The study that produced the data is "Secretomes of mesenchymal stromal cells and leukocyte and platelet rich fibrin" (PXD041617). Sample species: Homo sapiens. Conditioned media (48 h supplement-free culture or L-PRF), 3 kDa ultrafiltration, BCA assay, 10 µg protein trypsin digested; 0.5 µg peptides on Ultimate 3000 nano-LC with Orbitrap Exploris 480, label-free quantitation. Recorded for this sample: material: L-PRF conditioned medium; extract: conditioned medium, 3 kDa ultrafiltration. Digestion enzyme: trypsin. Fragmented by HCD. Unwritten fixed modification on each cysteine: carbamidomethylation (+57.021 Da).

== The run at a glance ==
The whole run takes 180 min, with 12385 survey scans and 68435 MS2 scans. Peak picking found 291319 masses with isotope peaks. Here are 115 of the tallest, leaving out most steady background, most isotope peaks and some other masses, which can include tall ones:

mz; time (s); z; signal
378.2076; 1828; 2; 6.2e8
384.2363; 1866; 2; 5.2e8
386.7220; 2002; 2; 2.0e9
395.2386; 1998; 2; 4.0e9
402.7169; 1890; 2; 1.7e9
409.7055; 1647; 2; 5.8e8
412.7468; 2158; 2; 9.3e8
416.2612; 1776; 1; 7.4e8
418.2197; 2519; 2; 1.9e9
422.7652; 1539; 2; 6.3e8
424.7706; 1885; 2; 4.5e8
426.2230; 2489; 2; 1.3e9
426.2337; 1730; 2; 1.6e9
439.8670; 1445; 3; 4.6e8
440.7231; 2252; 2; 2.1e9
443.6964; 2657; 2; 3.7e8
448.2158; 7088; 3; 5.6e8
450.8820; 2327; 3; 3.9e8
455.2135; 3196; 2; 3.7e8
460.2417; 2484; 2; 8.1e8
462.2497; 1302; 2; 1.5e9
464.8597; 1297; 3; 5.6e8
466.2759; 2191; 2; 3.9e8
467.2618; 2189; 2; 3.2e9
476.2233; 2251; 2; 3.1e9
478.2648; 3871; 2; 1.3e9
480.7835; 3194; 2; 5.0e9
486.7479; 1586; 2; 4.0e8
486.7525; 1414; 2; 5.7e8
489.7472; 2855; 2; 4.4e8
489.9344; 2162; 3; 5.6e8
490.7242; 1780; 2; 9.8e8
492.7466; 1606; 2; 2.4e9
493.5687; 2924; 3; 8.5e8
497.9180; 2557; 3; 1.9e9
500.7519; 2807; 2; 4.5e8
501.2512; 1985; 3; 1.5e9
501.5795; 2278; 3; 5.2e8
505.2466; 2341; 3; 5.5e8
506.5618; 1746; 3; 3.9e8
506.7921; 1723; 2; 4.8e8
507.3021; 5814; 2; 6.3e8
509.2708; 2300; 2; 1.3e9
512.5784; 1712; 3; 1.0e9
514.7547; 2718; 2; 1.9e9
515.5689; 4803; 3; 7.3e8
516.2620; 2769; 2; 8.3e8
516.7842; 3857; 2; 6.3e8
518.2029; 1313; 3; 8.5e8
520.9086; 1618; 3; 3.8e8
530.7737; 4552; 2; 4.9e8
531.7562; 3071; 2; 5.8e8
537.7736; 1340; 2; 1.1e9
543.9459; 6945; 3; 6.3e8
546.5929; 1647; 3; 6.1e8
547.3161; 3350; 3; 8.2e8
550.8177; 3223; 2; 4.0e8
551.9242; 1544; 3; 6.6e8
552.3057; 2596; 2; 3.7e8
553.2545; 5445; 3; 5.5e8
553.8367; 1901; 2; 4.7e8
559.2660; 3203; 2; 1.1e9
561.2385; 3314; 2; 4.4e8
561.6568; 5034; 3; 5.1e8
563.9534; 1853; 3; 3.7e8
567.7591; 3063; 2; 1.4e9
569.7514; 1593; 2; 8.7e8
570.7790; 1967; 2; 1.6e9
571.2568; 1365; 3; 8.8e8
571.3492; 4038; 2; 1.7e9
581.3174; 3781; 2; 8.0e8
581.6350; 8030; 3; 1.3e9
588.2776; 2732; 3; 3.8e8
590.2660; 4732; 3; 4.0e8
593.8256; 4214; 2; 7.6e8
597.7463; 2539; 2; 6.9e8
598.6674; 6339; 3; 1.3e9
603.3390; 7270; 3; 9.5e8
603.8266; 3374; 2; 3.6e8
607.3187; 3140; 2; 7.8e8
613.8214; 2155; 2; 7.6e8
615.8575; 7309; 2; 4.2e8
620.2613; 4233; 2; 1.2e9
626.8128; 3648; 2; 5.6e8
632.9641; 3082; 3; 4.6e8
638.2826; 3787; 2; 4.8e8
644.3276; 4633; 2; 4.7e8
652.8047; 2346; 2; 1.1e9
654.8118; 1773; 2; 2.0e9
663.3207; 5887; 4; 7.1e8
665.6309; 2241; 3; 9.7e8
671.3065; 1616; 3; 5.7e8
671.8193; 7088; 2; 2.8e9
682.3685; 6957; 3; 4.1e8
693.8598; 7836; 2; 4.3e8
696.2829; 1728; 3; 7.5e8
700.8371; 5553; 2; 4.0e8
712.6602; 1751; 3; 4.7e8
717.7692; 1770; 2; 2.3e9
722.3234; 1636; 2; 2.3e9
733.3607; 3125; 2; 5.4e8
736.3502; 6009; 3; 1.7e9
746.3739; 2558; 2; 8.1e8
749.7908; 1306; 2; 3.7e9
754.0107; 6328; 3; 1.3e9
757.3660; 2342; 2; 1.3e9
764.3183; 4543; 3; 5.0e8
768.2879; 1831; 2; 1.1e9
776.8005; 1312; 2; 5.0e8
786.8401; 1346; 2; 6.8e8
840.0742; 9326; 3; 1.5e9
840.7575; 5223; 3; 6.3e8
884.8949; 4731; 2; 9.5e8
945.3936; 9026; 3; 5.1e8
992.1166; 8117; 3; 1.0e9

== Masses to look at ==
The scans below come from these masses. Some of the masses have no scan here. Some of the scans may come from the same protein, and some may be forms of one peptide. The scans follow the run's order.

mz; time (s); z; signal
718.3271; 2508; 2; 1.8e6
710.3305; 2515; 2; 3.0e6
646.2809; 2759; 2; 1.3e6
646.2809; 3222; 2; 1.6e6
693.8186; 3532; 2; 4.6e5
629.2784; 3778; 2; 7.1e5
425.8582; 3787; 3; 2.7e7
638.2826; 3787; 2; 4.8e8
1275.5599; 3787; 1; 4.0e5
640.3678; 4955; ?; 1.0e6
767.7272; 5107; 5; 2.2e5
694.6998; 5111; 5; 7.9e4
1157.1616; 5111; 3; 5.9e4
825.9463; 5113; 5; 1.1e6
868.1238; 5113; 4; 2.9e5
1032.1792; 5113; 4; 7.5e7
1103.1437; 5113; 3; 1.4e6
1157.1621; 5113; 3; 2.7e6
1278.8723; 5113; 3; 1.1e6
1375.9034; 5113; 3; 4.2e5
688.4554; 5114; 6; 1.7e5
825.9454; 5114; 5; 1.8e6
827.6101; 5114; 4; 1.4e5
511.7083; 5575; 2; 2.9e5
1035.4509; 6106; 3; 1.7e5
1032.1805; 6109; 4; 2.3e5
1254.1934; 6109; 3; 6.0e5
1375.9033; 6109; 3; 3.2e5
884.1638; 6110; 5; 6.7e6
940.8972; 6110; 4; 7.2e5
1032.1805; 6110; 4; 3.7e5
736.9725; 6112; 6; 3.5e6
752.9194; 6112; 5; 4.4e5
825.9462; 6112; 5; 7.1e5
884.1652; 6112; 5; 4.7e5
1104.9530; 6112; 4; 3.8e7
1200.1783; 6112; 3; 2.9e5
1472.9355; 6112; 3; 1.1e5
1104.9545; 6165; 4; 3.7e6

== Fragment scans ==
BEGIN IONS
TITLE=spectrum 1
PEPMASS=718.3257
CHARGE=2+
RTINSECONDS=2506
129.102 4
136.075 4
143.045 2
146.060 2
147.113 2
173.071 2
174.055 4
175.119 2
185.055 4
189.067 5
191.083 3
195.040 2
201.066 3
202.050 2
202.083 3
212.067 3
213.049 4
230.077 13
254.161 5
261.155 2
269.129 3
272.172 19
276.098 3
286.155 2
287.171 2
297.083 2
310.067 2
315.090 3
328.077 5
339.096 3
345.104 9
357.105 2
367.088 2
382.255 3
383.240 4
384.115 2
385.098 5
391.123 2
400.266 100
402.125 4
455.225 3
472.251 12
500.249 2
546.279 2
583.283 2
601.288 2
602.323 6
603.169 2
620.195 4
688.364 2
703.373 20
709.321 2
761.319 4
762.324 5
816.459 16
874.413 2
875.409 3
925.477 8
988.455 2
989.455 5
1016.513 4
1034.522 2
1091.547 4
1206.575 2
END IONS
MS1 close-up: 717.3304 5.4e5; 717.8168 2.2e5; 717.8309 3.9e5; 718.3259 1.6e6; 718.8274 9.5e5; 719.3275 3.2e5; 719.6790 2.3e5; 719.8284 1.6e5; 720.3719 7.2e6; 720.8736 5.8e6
Fragment annotation: 129.102 [y1-H2O+]; 147.113 [y1+]; 202.083 [a2+]; 212.067 [b2-H2O+]; 213.049 [b2-NH3+]; 230.077 [b2+]; 254.161 [PR internal]; 276.098 [GW(diox) internal]; 328.077 [b3-NH3+]; 345.104 [b3+]; 382.255 [y3-H2O+]; 383.240 [y3-NH3+]; 384.115 [b4-H2O+]; 385.098 [b4-NH3+]; 391.123 [DGW(diox) internal]; 400.266 [y3+]; 402.125 [b4+]; 546.279 [y9++]; 602.323 [y5+]; 603.169 [b5-NH3+]; 620.195 [b5+]; 703.373 [y6+]; 709.321 [p-H2O++]; 816.459 [y7+]; 1016.513 [y8-H2O+]; 1034.522 [y8+]; 1091.547 [y9+]; 1206.575 [y10+]
Putative peptide: DNDGW(diox)LTSDPRK
How sure: highly likely, 90%
Other contenders: -
From: Fibrinogen beta chain (FGB, P02675)

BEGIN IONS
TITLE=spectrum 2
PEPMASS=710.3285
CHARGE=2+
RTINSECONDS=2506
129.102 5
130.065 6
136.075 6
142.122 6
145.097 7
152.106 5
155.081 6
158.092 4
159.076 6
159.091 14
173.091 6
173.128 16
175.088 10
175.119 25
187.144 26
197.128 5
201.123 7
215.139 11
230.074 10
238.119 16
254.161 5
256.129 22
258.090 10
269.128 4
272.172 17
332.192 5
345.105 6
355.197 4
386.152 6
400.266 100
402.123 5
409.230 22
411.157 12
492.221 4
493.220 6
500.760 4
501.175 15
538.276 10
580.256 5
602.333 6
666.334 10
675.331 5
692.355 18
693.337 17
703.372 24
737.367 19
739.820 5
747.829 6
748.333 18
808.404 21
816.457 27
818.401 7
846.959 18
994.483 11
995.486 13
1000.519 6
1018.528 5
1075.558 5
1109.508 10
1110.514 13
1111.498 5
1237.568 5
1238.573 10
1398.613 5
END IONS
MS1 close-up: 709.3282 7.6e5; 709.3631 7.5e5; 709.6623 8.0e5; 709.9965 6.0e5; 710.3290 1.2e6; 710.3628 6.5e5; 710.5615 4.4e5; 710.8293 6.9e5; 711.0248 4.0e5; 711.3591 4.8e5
Compared with scan 1, the neutral mass is about 15.99 Da lighter. Recurring here: scan 1's b2+, b3+, b4+, y3+, y5+, y6+ and y7+. Shifted by that mass, divided by the ion's charge: scan 1's y8+ to 1018.528, y9+ to 1075.558, y9++ to 538.276.
Fragment annotation: 129.102 [y1-H2O+]; 159.091 [Imm-W]; 230.074 [b2+]; 345.105 [b3+]; 400.266 [y3+]; 402.123 [b4+]; 500.760 [y8-H2O++]; 538.276 [y9++]; 602.333 [y5+]; 703.372 [y6+]; 816.457 [y7+]; 1000.519 [y8-H2O+]; 1018.528 [y8+]; 1075.558 [y9+]
Putative peptide: DNDGW(ox)LTSDPRK
How sure: highly likely, 90%
Other contenders: -
From: Fibrinogen beta chain (FGB, P02675)

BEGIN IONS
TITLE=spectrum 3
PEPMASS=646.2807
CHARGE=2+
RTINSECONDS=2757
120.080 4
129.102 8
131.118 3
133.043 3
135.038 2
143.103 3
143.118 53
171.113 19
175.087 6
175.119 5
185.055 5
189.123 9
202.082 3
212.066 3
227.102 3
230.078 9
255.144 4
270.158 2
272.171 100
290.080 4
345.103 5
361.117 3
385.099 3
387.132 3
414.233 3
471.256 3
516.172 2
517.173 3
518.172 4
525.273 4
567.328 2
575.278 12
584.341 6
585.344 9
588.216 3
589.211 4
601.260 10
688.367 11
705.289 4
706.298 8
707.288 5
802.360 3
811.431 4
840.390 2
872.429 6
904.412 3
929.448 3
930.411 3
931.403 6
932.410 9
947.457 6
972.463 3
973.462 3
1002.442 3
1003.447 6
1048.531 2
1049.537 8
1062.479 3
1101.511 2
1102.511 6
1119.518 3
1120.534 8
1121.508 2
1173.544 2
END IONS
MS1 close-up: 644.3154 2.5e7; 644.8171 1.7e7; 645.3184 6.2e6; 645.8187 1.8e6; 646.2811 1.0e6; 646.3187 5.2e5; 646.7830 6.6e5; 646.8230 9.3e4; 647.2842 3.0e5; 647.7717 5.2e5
Relative to scan 2, this peptide measures about 128.10 Da lighter. Recurring here: scan 2's b2+ and b3+. Moved by the same mass: that scan's y3+ to 272.171 (y2+ here), y6+ to 575.278 (y5+ here), y7+ to 688.367 (y6+ here), y9+ to 947.457 (y8+ here).
Fragment annotation: 175.119 [y1+]; 202.082 [a2+]; 212.066 [b2-H2O+]; 230.078 [b2+]; 255.144 [y2-NH3+]; 272.171 [y2+]; 345.103 [b3+]; 385.099 [b4-NH3+]; 575.278 [y5+]; 688.367 [y6+]; 872.429 [y7-H2O+]; 929.448 [y8-H2O+]; 947.457 [y8+]; 1062.479 [y9+]
Putative peptide: DNDGW(ox)LTSDPR
How sure: more likely than not, 75%
Other contenders: -
From: Fibrinogen beta chain (FGB, P02675), if the peptide is right

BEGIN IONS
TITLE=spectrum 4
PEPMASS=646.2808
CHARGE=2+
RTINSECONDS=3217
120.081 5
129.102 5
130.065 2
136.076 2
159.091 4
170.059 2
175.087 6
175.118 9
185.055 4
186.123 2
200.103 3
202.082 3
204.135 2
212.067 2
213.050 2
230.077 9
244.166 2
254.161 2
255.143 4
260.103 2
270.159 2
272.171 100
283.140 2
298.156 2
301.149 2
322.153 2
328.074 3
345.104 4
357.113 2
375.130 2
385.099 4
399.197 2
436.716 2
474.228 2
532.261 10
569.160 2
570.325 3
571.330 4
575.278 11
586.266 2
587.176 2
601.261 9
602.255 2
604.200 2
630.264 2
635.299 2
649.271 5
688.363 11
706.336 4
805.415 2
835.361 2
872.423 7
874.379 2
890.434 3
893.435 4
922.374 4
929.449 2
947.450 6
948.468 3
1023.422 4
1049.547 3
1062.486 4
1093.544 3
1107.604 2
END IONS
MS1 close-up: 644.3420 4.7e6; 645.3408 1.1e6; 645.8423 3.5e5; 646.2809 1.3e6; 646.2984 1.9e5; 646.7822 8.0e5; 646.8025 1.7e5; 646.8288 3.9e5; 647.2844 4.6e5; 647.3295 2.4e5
Compared with scan 2, the neutral mass is about 128.10 Da lighter. Shared peaks include that scan's b2+ and b3+. Moved by the same mass: scan 2's y3+ to 272.171 (y2+ here), y5+ to 474.228 (y4+ here), y6+ to 575.278 (y5+ here), y7+ to 688.363 (y6+ here), y8+ to 890.434 (y7+ here).
Fragment annotation: 159.091 [Imm-W]; 175.118 [y1+]; 202.082 [a2+]; 212.067 [b2-H2O+]; 213.050 [b2-NH3+]; 230.077 [b2+]; 254.161 [y2-H2O+]; 255.143 [y2-NH3+]; 260.103 [GW(ox) internal]; 272.171 [y2+]; 328.074 [b3-NH3+]; 345.104 [b3+]; 375.130 [DGW(ox) internal]; 385.099 [b4-NH3+]; 436.716 [y7-H2O++]; 474.228 [y4+]; 575.278 [y5+]; 587.176 [b5-NH3+]; 604.200 [b5+]; 688.363 [y6+]; 872.423 [y7-H2O+]; 890.434 [y7+]; 929.449 [y8-H2O+]; 947.450 [y8+]; 1062.486 [y9+]
Putative peptide: DNDGW(ox)LTSDPR
How sure: highly likely, 90%
Other contenders: -
From: Fibrinogen beta chain (FGB, P02675)

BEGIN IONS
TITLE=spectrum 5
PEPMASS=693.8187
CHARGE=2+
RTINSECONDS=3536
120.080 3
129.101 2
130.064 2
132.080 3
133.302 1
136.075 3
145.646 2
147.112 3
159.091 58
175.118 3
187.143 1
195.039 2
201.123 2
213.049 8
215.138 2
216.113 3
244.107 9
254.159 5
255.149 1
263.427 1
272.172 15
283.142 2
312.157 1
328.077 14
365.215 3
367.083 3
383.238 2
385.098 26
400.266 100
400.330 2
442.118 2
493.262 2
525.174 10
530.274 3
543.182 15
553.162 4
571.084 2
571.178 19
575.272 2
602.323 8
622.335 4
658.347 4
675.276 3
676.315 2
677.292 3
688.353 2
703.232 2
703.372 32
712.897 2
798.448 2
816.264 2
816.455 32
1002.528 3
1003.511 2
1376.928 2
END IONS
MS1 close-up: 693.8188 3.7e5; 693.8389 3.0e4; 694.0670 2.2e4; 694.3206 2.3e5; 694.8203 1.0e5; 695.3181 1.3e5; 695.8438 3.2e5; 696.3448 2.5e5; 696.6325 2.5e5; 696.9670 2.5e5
Relative to scan 2, this peptide measures about 33.02 Da lighter. Shared peaks include that scan's y3+, y5+, y6+ and y7+.
Fragment annotation: 129.101 [y1-H2O+]; 147.112 [y1+]; 159.091 [Imm-W]; 187.143 [LT-CO internal]; 195.039 [b2-H2O+]; 213.049 [b2+]; 215.138 [LT internal]; 216.113 [GW-CO internal]; 244.107 [GW internal]; 254.159 [PR internal]; 328.077 [b3+]; 367.083 [b4-H2O+]; 383.238 [y3-NH3+]; 385.098 [b4+]; 400.266 [y3+]; 493.262 [y8-NH3++]; 530.274 [y9++]; 543.182 [a5+]; 553.162 [b5-H2O+]; 571.178 [b5+]; 602.323 [y5+]; 703.372 [y6+]; 798.448 [y7-H2O+]; 816.455 [y7+]; 1002.528 [y8+]
Putative peptide: DN(-nh3)DGWLTSDPRK
How sure: more likely than not, 75%
Other contenders: -
From: Fibrinogen beta chain (FGB, P02675), if the peptide is right

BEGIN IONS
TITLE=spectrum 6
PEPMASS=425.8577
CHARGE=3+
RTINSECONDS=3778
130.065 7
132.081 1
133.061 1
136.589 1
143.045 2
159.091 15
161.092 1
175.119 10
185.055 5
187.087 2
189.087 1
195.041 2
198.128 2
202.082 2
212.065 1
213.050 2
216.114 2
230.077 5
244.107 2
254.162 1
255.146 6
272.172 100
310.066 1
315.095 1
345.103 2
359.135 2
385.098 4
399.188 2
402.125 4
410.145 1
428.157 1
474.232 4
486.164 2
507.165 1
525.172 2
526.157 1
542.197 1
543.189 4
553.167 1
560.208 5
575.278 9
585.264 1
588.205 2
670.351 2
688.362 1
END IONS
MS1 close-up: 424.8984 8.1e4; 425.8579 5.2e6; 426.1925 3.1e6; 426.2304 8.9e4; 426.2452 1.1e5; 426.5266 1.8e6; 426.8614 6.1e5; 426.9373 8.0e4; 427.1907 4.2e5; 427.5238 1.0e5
Compared with scan 4, this peptide measures about 16.00 Da lighter. Shared peaks include scan 4's b2+, b3+, y1+, y2+, y4+, y5+ and y6+. Moved by the same mass: that scan's b5+ to 588.205.
Fragment annotation: 136.589 [y2++]; 159.091 [Imm-W]; 161.092 [TS-CO internal]; 175.119 [y1+]; 189.087 [TS internal]; 202.082 [a2+]; 212.065 [b2-H2O+]; 213.050 [b2-NH3+]; 216.114 [GW-CO internal]; 230.077 [b2+]; 244.107 [GW internal]; 254.162 [y2-H2O+]; 255.146 [y2-NH3+]; 272.172 [y2+]; 345.103 [b3+]; 359.135 [DGW internal]; 385.098 [b4-NH3+]; 402.125 [b4+]; 474.232 [y4+]; 560.208 [a5+]; 575.278 [y5+]; 588.205 [b5+]; 670.351 [y6-H2O+]; 688.362 [y6+]
Putative peptide: DNDGWLTSDPR
How sure: almost certain, 99%
Other contenders: -
From: Fibrinogen beta chain (FGB, P02675)

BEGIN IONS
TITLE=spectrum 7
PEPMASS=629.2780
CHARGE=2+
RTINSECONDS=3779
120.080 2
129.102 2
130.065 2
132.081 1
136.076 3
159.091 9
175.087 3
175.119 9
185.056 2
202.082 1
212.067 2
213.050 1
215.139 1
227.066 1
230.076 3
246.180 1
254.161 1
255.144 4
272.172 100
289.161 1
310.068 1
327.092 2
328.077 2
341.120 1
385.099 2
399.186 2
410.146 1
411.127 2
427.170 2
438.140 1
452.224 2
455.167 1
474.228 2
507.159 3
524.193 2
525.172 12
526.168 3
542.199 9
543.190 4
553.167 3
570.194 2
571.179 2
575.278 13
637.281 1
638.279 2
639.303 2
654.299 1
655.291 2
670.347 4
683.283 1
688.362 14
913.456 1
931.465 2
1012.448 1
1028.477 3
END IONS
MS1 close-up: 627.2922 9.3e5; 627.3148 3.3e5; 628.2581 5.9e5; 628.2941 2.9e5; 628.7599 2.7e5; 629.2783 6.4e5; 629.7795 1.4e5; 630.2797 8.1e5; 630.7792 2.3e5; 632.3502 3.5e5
Against scan 6, this peptide measures about 18.01 Da lighter. Shared peaks include scan 6's b2+, y1+, y2+, y4+, y5+ and y6+. Moved by the same mass: scan 6's b3+ to 327.092, b5+ to 570.194.
Fragment annotation: 159.091 [Imm-W]; 175.119 [y1+]; 202.082 [a2+]; 212.067 [b2-H2O+]; 213.050 [b2-NH3+]; 215.139 [LT internal]; 230.076 [b2+]; 254.161 [y2-H2O+]; 255.144 [y2-NH3+]; 272.172 [y2+]; 310.068 [b3-NH3+]; 327.092 [b3+]; 455.167 [ND(-h2o)GW internal]; 474.228 [y4+]; 542.199 [a5+]; 553.167 [b5-NH3+]; 570.194 [b5+]; 575.278 [y5+]; 670.347 [y6-H2O+]; 683.283 [b6+]; 688.362 [y6+]; 913.456 [y8-H2O+]; 931.465 [y8+]; 1028.477 [y9+]
Putative peptide: DND(-h2o)GWLTSDPR
How sure: highly likely, 85%
Other contenders: -
From: Fibrinogen beta chain (FGB, P02675)

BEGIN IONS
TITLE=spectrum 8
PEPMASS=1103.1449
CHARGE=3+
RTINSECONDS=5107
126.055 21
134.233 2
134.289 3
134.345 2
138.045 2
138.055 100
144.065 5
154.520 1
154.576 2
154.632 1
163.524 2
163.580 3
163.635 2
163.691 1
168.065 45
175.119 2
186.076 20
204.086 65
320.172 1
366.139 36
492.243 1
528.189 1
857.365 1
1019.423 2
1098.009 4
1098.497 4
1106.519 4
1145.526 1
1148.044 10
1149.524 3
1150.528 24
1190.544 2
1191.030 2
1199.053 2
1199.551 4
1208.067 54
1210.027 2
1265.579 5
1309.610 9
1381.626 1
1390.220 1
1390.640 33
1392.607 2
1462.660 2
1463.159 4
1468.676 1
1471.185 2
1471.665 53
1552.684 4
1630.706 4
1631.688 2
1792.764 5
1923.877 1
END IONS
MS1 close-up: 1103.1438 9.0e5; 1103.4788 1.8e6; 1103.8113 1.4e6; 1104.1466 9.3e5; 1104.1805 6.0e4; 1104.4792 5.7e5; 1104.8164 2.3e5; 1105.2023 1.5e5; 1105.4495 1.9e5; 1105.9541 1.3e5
Fragment annotation: 138.055 [ox HexNAc fragment]; 144.065 [ox HexNAc fragment]; 168.065 [ox HexNAc-2H2O]; 175.119 [y1+]; 186.076 [ox HexNAc-H2O]; 204.086 [ox HexNAc]; 320.172 [b2+]; 366.139 [ox HexHexNAc]; 528.189 [ox Hex2HexNAc]; 1106.519 [Y0++]; 1150.528 [b11+]; 1190.544 [b12-NH3+]; 1208.067 [Y1++]; 1309.610 [Y2++]; 1390.640 [Y3++]; 1471.665 [Y4++]; 1552.684 [Y5++]; 1923.877 [b19+]
Putative peptide: YRGTAGNALMDGASQLMGEN(HexNAc3Hex3)R
How sure: highly likely, 90%
Other contenders: -
From: Fibrinogen beta chain (FGB, P02675)

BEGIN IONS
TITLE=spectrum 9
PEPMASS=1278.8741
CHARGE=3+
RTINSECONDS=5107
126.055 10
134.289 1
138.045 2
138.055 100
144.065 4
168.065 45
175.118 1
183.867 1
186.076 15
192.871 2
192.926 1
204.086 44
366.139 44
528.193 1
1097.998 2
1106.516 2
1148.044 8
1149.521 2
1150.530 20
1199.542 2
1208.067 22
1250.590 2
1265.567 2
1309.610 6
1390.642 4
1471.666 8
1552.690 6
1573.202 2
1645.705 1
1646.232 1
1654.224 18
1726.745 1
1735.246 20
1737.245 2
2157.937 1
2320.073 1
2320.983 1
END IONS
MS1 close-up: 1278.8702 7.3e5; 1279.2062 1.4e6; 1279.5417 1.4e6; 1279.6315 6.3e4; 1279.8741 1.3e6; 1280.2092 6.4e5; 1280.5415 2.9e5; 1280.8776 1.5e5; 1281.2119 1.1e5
Fragment annotation: -
Putative peptide: unassigned

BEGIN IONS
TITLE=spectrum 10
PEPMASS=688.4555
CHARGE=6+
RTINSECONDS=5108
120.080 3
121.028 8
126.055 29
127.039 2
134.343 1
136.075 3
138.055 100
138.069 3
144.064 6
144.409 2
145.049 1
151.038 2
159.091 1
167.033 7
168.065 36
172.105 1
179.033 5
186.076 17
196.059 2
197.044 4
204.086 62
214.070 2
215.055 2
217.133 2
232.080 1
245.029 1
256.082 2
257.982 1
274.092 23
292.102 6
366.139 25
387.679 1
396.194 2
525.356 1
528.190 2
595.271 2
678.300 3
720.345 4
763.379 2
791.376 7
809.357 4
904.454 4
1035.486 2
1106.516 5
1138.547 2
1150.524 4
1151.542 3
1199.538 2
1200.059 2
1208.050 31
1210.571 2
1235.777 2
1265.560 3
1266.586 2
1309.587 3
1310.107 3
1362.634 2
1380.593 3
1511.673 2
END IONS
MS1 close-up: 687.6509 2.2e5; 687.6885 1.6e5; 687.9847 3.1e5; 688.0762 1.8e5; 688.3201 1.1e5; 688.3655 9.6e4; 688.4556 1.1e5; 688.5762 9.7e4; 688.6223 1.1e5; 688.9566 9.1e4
Fragment annotation: 136.075 [Imm-Y]; 138.055 [ox HexNAc fragment]; 144.064 [ox HexNAc fragment]; 168.065 [ox HexNAc-2H2O]; 186.076 [ox HexNAc-H2O]; 204.086 [ox HexNAc]; 274.092 [ox NeuAc-H2O]; 292.102 [ox NeuAc]; 366.139 [ox HexHexNAc]; 387.679 [b8-NH3++]; 396.194 [b8++]; 528.190 [ox Hex2HexNAc]; 595.271 [b12-H2O++]; 720.345 [b7+]; 763.379 [a8+]; 791.376 [b8+]; 904.454 [b9+]; 1035.486 [b10+]; 1106.516 [Y0++]; 1150.524 [b11+]; 1208.050 [Y1++]; 1309.587 [Y2++]
Putative peptide: YRGTAGNALMDGASQLMGEN(HexNAc4Hex5NeuAc1)R
How sure: highly likely, 90%
Other contenders: -
From: Fibrinogen beta chain (FGB, P02675)

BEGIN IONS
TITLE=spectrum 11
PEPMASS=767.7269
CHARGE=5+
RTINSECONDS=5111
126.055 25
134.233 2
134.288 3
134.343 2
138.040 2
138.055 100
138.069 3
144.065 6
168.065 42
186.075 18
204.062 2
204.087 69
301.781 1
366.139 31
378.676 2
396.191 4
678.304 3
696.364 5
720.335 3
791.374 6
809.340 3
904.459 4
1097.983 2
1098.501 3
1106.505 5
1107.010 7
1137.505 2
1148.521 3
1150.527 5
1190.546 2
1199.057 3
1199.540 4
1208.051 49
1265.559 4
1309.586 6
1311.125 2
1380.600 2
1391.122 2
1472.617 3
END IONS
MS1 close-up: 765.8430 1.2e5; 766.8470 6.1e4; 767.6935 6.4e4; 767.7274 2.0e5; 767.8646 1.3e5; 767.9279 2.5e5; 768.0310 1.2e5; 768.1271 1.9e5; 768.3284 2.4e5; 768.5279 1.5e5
Fragment annotation: 138.055 [ox HexNAc fragment]; 144.065 [ox HexNAc fragment]; 168.065 [ox HexNAc-2H2O]; 186.075 [ox HexNAc-H2O]; 204.087 [ox HexNAc]; 366.139 [ox HexHexNAc]; 396.191 [b8++]; 720.335 [b7+]; 791.374 [b8+]; 904.459 [b9+]; 1106.505 [Y0++]; 1107.010 [Y0++ isotope]; 1150.527 [b11+]; 1208.051 [Y1++]; 1309.586 [Y2++]
Putative peptide: YRGTAGNALMDGASQLMGEN(HexNAc4Hex5)R
How sure: highly likely, 90%
Other contenders: -
From: Fibrinogen beta chain (FGB, P02675)

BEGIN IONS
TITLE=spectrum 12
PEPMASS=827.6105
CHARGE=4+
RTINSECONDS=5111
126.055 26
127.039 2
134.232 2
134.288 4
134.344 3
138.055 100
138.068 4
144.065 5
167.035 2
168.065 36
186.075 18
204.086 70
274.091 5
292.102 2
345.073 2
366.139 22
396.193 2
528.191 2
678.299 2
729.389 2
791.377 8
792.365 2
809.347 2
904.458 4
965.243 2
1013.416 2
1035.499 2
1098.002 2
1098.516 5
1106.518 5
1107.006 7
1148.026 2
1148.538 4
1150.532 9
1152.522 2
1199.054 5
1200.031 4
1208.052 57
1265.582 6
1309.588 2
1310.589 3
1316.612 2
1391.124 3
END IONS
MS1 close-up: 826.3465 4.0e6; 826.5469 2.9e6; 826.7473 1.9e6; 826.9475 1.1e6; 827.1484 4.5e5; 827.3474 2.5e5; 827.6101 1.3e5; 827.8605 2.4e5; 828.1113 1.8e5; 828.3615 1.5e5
Fragment annotation: 138.055 [ox HexNAc fragment]; 144.065 [ox HexNAc fragment]; 168.065 [ox HexNAc-2H2O]; 186.075 [ox HexNAc-H2O]; 204.086 [ox HexNAc]; 366.139 [ox HexHexNAc]; 396.193 [b8++]; 528.191 [ox Hex2HexNAc]; 791.377 [b8+]; 904.458 [b9+]; 1035.499 [b10+]; 1106.518 [Y0++]; 1150.532 [b11+]; 1208.052 [Y1++]; 1309.588 [Y2++]
Putative peptide: YRGTAGNALMDGASQLMGENR with an N-glycan of about 1095 Da, composition not settled
How sure: highly likely, 90%
Other contenders: -
From: Fibrinogen beta chain (FGB, P02675)

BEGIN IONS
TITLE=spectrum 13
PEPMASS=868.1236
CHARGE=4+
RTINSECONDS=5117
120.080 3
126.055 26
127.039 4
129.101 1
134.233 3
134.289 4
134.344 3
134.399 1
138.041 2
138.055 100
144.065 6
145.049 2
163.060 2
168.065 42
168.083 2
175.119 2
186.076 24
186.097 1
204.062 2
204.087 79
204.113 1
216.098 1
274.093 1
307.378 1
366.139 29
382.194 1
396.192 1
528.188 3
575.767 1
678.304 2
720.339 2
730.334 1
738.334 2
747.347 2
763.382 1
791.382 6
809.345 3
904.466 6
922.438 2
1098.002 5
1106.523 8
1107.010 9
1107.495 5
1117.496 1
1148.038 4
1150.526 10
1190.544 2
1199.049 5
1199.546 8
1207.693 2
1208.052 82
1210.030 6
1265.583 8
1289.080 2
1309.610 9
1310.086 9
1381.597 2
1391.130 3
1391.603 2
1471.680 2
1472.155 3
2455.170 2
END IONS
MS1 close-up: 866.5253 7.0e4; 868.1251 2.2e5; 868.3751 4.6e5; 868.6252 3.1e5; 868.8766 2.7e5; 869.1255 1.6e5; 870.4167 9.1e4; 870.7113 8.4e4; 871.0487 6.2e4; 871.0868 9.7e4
Fragment annotation: 138.055 [ox HexNAc fragment]; 144.065 [ox HexNAc fragment]; 168.065 [ox HexNAc-2H2O]; 175.119 [y1+]; 186.076 [ox HexNAc-H2O]; 204.087 [ox HexNAc]; 216.098 [SQ internal]; 366.139 [ox HexHexNAc]; 396.192 [b8++]; 528.188 [ox Hex2HexNAc]; 575.767 [b11++]; 720.339 [b7+]; 738.334 [b15-H2O++]; 747.347 [b15++]; 763.382 [a8+]; 791.382 [b8+]; 904.466 [b9+]; 1106.523 [Y0++]; 1150.526 [b11+]; 1208.052 [Y1++]; 1309.610 [Y2++]
Putative peptide: YRGTAGNALMDGASQLMGEN(HexNAc3Hex4)R
How sure: highly likely, 90%
Other contenders: -
From: Fibrinogen beta chain (FGB, P02675)

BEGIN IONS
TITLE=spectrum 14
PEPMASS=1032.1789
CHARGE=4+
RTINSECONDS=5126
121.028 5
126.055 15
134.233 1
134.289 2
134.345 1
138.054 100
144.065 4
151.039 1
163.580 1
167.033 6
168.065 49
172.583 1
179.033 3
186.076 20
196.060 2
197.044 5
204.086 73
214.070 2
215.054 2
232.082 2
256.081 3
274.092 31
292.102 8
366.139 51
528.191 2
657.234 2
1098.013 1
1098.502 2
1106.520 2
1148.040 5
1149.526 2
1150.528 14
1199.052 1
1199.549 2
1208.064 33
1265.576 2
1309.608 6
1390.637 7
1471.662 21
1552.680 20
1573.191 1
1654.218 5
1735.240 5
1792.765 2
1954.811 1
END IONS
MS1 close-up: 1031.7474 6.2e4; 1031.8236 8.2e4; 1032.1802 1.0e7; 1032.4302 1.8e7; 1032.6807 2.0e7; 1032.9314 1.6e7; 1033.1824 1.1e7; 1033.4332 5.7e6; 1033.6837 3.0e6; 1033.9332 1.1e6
Fragment annotation: -
Putative peptide: unassigned

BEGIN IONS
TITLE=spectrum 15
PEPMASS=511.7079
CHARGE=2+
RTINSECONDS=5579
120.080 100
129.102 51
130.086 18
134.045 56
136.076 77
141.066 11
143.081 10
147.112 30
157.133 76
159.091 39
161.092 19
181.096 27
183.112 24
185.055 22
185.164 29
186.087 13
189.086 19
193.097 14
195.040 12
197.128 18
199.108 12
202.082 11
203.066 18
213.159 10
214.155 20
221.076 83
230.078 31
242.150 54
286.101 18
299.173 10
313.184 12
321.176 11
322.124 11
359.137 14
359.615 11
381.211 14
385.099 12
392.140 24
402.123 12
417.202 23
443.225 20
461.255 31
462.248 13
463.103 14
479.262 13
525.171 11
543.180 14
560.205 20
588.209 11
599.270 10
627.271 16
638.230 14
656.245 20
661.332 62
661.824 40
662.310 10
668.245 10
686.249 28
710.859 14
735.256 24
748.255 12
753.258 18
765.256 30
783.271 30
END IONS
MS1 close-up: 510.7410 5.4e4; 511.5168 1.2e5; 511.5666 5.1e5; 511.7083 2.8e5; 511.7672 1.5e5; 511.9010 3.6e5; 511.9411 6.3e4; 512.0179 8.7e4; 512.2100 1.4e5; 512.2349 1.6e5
Against scan 6, the neutral mass is about 253.15 Da lighter. The peaks in common include scan 6's b2+, b4+ and b5+. Moved by the same mass: that scan's y4+ to 221.076 (y2+ here), y5+ to 322.124 (y3+ here).
Fragment annotation: 134.045 [y1+]; 159.091 [Imm-W]; 202.082 [a2+]; 203.066 [y2-H2O+]; 221.076 [y2+]; 230.078 [b2+]; 322.124 [y3+]; 385.099 [b4-NH3+]; 402.123 [b4+]; 417.202 [y4-H2O+]; 588.209 [b5+]
Putative peptide: DNDGWLTSD
How sure: almost certain, 99%
Other contenders: -
From: Fibrinogen beta chain (FGB, P02675)

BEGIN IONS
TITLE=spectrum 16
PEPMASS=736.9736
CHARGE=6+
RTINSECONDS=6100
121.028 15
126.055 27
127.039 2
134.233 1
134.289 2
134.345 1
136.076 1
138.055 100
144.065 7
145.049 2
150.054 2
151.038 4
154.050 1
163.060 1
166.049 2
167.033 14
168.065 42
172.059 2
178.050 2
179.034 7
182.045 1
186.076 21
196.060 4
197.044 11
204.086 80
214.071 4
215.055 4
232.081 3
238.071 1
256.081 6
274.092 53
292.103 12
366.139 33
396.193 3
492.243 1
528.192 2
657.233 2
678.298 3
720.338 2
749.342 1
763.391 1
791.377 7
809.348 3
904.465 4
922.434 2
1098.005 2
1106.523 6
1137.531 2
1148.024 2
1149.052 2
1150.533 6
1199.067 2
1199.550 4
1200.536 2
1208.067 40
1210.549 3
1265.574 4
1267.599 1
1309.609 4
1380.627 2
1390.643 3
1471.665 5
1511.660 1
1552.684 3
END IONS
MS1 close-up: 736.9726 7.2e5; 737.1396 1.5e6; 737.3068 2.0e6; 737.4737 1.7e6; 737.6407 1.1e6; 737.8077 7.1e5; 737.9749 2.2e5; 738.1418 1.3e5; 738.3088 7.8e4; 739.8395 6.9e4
Fragment annotation: 136.076 [Imm-Y]; 138.055 [ox HexNAc fragment]; 144.065 [ox HexNAc fragment]; 168.065 [ox HexNAc-2H2O]; 186.076 [ox HexNAc-H2O]; 204.086 [ox HexNAc]; 274.092 [ox NeuAc-H2O]; 292.103 [ox NeuAc]; 366.139 [ox HexHexNAc]; 396.193 [b8++]; 528.192 [ox Hex2HexNAc]; 657.233 [ox HexHexNAcNeuAc]; 720.338 [b7+]; 791.377 [b8+]; 904.465 [b9+]; 1106.523 [Y0++]; 1150.533 [b11+]; 1208.067 [Y1++]; 1309.609 [Y2++]; 1471.665 [Y4++]; 1552.684 [Y5++]
Putative peptide: YRGTAGNALMDGASQLMGEN(HexNAc4Hex5NeuAc2)R
How sure: highly likely, 90%
Other contenders: -
From: Fibrinogen beta chain (FGB, P02675)

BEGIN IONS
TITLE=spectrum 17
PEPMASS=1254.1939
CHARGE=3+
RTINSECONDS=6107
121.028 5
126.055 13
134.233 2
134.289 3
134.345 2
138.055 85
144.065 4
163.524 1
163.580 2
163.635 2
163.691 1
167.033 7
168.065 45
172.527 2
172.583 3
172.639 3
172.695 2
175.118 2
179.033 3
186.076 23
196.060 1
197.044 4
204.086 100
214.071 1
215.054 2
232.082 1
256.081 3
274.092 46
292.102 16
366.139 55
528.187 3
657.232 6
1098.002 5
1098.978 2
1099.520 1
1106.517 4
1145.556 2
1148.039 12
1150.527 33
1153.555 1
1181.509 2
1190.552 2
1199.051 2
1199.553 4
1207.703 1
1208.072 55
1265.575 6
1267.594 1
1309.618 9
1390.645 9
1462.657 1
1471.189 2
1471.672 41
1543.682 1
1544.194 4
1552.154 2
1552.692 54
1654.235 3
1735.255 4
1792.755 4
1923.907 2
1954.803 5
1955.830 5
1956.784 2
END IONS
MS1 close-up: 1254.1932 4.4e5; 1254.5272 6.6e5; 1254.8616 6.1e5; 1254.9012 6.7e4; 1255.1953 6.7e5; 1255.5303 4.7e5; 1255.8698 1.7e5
Fragment annotation: -
Putative peptide: none found

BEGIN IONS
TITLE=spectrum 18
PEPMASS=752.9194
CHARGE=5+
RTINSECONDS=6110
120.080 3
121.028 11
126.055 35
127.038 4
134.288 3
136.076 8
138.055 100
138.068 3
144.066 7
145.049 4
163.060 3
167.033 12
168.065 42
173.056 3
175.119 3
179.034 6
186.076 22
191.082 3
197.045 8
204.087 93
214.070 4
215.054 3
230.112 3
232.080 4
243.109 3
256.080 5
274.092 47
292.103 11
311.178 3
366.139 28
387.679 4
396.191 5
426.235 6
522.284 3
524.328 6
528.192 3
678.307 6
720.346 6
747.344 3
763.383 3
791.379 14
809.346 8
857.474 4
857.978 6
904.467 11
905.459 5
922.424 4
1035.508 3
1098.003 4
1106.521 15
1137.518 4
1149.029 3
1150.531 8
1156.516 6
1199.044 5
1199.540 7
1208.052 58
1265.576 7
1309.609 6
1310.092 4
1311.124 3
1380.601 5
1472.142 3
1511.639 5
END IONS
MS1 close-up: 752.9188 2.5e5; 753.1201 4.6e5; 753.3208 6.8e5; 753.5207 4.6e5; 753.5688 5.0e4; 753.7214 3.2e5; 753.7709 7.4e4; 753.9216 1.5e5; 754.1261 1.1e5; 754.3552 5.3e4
Fragment annotation: 136.076 [Imm-Y]; 138.055 [ox HexNAc fragment]; 144.066 [ox HexNAc fragment]; 168.065 [ox HexNAc-2H2O]; 173.056 [DG internal]; 175.119 [y1+]; 186.076 [ox HexNAc-H2O]; 204.087 [ox HexNAc]; 230.112 [GTA internal]; 243.109 [AGN internal]; 274.092 [ox NeuAc-H2O]; 292.103 [ox NeuAc]; 366.139 [ox HexHexNAc]; 387.679 [b8-NH3++]; 396.191 [b8++]; 528.192 [ox Hex2HexNAc]; 720.346 [b7+]; 747.344 [b15++]; 763.383 [a8+]; 791.379 [b8+]; 904.467 [b9+]; 1035.508 [b10+]; 1106.521 [Y0++]; 1150.531 [b11+]; 1208.052 [Y1++]; 1309.609 [Y2++]
Putative peptide: YRGTAGNALMDGASQLMGEN(HexNAc3Hex4NeuAc1)R
How sure: highly likely, 90%
Other contenders: -
From: Fibrinogen beta chain (FGB, P02675)

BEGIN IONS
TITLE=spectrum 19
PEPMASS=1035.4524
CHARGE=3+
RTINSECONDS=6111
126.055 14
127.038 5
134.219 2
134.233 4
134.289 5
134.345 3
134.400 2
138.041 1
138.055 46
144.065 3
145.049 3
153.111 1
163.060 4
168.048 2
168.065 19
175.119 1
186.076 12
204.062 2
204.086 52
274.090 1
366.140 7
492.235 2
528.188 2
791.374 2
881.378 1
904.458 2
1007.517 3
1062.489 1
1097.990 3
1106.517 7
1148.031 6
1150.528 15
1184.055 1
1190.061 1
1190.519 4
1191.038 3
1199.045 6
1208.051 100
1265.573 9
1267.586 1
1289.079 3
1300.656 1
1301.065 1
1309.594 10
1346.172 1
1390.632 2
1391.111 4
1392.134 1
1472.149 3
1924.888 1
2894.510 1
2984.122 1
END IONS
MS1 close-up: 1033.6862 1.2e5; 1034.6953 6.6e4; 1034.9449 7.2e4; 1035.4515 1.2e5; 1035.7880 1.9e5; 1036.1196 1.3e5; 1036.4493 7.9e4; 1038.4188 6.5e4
Fragment annotation: 138.055 [ox HexNAc fragment]; 144.065 [ox HexNAc fragment]; 168.065 [ox HexNAc-2H2O]; 175.119 [y1+]; 186.076 [ox HexNAc-H2O]; 204.086 [ox HexNAc]; 366.140 [ox HexHexNAc]; 528.188 [ox Hex2HexNAc]; 791.374 [b8+]; 904.458 [b9+]; 1062.489 [y10+]; 1106.517 [Y0++]; 1150.528 [b11+]; 1190.519 [b12-NH3+]; 1208.051 [Y1++]; 1309.594 [Y2++]; 1390.632 [Y3++]
Putative peptide: YRGTAGNALMDGASQLMGEN(HexNAc2Hex3)R
How sure: highly likely, 90%
Other contenders: -
From: Fibrinogen beta chain (FGB, P02675)

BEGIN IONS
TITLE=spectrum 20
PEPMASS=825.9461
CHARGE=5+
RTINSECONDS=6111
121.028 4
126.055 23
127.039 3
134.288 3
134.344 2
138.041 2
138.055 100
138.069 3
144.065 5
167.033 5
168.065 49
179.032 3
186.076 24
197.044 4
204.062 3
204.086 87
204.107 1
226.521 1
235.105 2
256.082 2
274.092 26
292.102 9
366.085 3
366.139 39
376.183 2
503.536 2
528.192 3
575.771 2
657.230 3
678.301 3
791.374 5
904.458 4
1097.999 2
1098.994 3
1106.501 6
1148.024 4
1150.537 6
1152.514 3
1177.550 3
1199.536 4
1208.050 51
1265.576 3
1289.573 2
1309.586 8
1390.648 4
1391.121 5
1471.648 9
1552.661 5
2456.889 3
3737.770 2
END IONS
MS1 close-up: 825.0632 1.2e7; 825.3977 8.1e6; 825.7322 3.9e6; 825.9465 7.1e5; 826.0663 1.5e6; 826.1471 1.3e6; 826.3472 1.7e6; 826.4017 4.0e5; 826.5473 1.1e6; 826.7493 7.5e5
Fragment annotation: 138.055 [ox HexNAc fragment]; 144.065 [ox HexNAc fragment]; 168.065 [ox HexNAc-2H2O]; 186.076 [ox HexNAc-H2O]; 204.086 [ox HexNAc]; 274.092 [ox NeuAc-H2O]; 292.102 [ox NeuAc]; 366.139 [ox HexHexNAc]; 528.192 [ox Hex2HexNAc]; 575.771 [b11++]; 657.230 [ox HexHexNAcNeuAc]; 791.374 [b8+]; 904.458 [b9+]; 1106.501 [Y0++]; 1150.537 [b11+]; 1177.550 [y11+]; 1208.050 [Y1++]; 1309.586 [Y2++]; 1390.648 [Y3++]; 1471.648 [Y4++]; 1552.661 [Y5++]
Putative peptide: YRGTAGNALMDGASQLMGEN(HexNAc4Hex5NeuAc1)R
How sure: highly likely, 90%
Other contenders: -
From: Fibrinogen beta chain (FGB, P02675)

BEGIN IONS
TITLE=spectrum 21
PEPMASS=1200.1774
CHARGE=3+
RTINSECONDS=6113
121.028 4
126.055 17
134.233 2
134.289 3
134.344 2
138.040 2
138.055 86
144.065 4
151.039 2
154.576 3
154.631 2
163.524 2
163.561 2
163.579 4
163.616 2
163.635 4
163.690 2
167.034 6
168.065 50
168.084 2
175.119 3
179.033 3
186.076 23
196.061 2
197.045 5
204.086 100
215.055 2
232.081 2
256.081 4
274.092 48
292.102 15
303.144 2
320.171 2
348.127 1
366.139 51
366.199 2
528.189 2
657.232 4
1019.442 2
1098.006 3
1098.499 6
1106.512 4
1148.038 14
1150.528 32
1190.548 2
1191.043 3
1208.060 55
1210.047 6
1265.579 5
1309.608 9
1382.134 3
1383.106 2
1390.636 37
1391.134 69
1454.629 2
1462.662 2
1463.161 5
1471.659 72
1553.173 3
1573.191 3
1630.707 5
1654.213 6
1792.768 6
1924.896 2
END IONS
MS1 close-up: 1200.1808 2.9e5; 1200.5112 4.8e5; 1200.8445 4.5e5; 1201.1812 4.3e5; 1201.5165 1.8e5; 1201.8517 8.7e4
Fragment annotation: -
Putative peptide: unassigned

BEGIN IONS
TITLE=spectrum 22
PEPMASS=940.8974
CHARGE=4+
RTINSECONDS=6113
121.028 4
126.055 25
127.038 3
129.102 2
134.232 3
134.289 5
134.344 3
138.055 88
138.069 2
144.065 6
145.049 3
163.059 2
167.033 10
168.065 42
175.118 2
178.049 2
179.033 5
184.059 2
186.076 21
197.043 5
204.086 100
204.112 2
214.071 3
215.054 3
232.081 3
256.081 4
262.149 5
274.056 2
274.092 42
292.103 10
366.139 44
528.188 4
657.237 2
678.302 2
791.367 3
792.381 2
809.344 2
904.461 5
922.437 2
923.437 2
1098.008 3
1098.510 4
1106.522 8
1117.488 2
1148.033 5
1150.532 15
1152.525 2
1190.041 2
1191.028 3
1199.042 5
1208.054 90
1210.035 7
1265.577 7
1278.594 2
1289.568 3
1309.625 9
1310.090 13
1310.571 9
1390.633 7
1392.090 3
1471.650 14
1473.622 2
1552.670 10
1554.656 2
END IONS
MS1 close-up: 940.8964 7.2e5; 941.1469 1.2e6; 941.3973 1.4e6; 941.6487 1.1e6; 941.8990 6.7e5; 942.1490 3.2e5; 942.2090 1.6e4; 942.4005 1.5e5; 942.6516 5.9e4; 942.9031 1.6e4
Fragment annotation: 138.055 [ox HexNAc fragment]; 144.065 [ox HexNAc fragment]; 168.065 [ox HexNAc-2H2O]; 175.118 [y1+]; 186.076 [ox HexNAc-H2O]; 204.086 [ox HexNAc]; 274.092 [ox NeuAc-H2O]; 292.103 [ox NeuAc]; 366.139 [ox HexHexNAc]; 528.188 [ox Hex2HexNAc]; 657.237 [ox HexHexNAcNeuAc]; 791.367 [b8+]; 904.461 [b9+]; 1106.522 [Y0++]; 1150.532 [b11+]; 1208.054 [Y1++]; 1278.594 [b13+]; 1390.633 [Y3++]; 1471.650 [Y4++]; 1552.670 [Y5++]
Putative peptide: YRGTAGNALMDGASQLMGEN(HexNAc3Hex4NeuAc1)R
How sure: highly likely, 90%
Other contenders: -
From: Fibrinogen beta chain (FGB, P02675)

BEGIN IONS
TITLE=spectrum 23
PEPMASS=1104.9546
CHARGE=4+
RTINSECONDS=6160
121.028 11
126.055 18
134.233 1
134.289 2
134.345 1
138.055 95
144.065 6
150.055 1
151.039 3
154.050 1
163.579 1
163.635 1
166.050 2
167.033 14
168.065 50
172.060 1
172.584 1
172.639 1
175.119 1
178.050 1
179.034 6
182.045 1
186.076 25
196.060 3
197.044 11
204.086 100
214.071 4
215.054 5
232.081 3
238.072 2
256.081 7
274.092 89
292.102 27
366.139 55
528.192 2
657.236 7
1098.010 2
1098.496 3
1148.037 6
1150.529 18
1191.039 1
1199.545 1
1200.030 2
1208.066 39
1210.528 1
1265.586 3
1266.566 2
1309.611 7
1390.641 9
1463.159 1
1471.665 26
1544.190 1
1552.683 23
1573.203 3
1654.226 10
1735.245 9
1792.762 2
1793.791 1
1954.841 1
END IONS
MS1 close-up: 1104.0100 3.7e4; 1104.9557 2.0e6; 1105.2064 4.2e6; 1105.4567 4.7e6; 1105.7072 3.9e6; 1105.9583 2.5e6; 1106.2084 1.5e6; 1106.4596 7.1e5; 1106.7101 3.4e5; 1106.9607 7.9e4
Fragment annotation: -
Putative peptide: unassigned

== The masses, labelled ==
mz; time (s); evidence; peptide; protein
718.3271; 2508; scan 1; DNDGW(diox)LTSDPRK; FGB
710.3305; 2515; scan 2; DNDGW(ox)LTSDPRK; FGB
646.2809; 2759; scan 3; DNDGW(ox)LTSDPR (uncertain); FGB, if the peptide is right
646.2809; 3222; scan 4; DNDGW(ox)LTSDPR; FGB
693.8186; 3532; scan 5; DN(-nh3)DGWLTSDPRK (uncertain); FGB, if the peptide is right
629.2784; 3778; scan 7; DND(-h2o)GWLTSDPR; FGB
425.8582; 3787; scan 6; DNDGWLTSDPR; FGB
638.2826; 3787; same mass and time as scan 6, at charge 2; DNDGWLTSDPR; FGB
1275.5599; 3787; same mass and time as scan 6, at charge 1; DNDGWLTSDPR; FGB
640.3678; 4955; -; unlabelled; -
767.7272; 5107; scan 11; YRGTAGNALMDGASQLMGEN(HexNAc4Hex5)R; FGB
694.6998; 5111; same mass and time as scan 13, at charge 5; YRGTAGNALMDGASQLMGEN(HexNAc3Hex4)R; FGB
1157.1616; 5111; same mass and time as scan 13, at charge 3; YRGTAGNALMDGASQLMGEN(HexNAc3Hex4)R; FGB
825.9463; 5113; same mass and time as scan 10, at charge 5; YRGTAGNALMDGASQLMGEN(HexNAc4Hex5NeuAc1)R; FGB
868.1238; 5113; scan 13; YRGTAGNALMDGASQLMGEN(HexNAc3Hex4)R; FGB
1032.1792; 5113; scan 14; unlabelled; -
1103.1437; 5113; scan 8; YRGTAGNALMDGASQLMGEN(HexNAc3Hex3)R; FGB
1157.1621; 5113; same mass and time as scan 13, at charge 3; YRGTAGNALMDGASQLMGEN(HexNAc3Hex4)R; FGB
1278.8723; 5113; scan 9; unlabelled; -
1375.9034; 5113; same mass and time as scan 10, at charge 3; YRGTAGNALMDGASQLMGEN(HexNAc4Hex5NeuAc1)R; FGB
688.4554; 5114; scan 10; YRGTAGNALMDGASQLMGEN(HexNAc4Hex5NeuAc1)R; FGB
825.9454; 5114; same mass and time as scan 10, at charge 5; YRGTAGNALMDGASQLMGEN(HexNAc4Hex5NeuAc1)R; FGB
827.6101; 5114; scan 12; YRGTAGNALMDGASQLMGENR carrying about 1095 Da of N-glycan of unsettled composition; FGB
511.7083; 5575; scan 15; DNDGWLTSD; FGB
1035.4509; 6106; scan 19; YRGTAGNALMDGASQLMGEN(HexNAc2Hex3)R; FGB
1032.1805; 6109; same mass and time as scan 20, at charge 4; YRGTAGNALMDGASQLMGEN(HexNAc4Hex5NeuAc1)R; FGB
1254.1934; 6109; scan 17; unlabelled; -
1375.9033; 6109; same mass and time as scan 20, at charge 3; YRGTAGNALMDGASQLMGEN(HexNAc4Hex5NeuAc1)R; FGB
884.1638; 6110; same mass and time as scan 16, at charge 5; YRGTAGNALMDGASQLMGEN(HexNAc4Hex5NeuAc2)R; FGB
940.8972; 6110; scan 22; YRGTAGNALMDGASQLMGEN(HexNAc3Hex4NeuAc1)R; FGB
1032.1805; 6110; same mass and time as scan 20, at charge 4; YRGTAGNALMDGASQLMGEN(HexNAc4Hex5NeuAc1)R; FGB
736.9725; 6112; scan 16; YRGTAGNALMDGASQLMGEN(HexNAc4Hex5NeuAc2)R; FGB
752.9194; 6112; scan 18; YRGTAGNALMDGASQLMGEN(HexNAc3Hex4NeuAc1)R; FGB
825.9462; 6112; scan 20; YRGTAGNALMDGASQLMGEN(HexNAc4Hex5NeuAc1)R; FGB
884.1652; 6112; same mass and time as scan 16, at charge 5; YRGTAGNALMDGASQLMGEN(HexNAc4Hex5NeuAc2)R; FGB
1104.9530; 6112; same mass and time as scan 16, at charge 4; YRGTAGNALMDGASQLMGEN(HexNAc4Hex5NeuAc2)R; FGB
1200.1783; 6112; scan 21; unlabelled; -
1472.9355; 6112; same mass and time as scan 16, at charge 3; YRGTAGNALMDGASQLMGEN(HexNAc4Hex5NeuAc2)R; FGB
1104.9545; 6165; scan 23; unlabelled; -

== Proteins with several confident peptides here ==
- Scans 1, 2, 4, 6, 7, 8, 10, 11, 12, 13, 15, 16, 18, 19, 20 and 22: 4 peptides of Fibrinogen beta chain (FGB, P02675). These scans cover residues 375-395 and 411-422 of its 491 residues. Scans 3 and 5 may belong here too.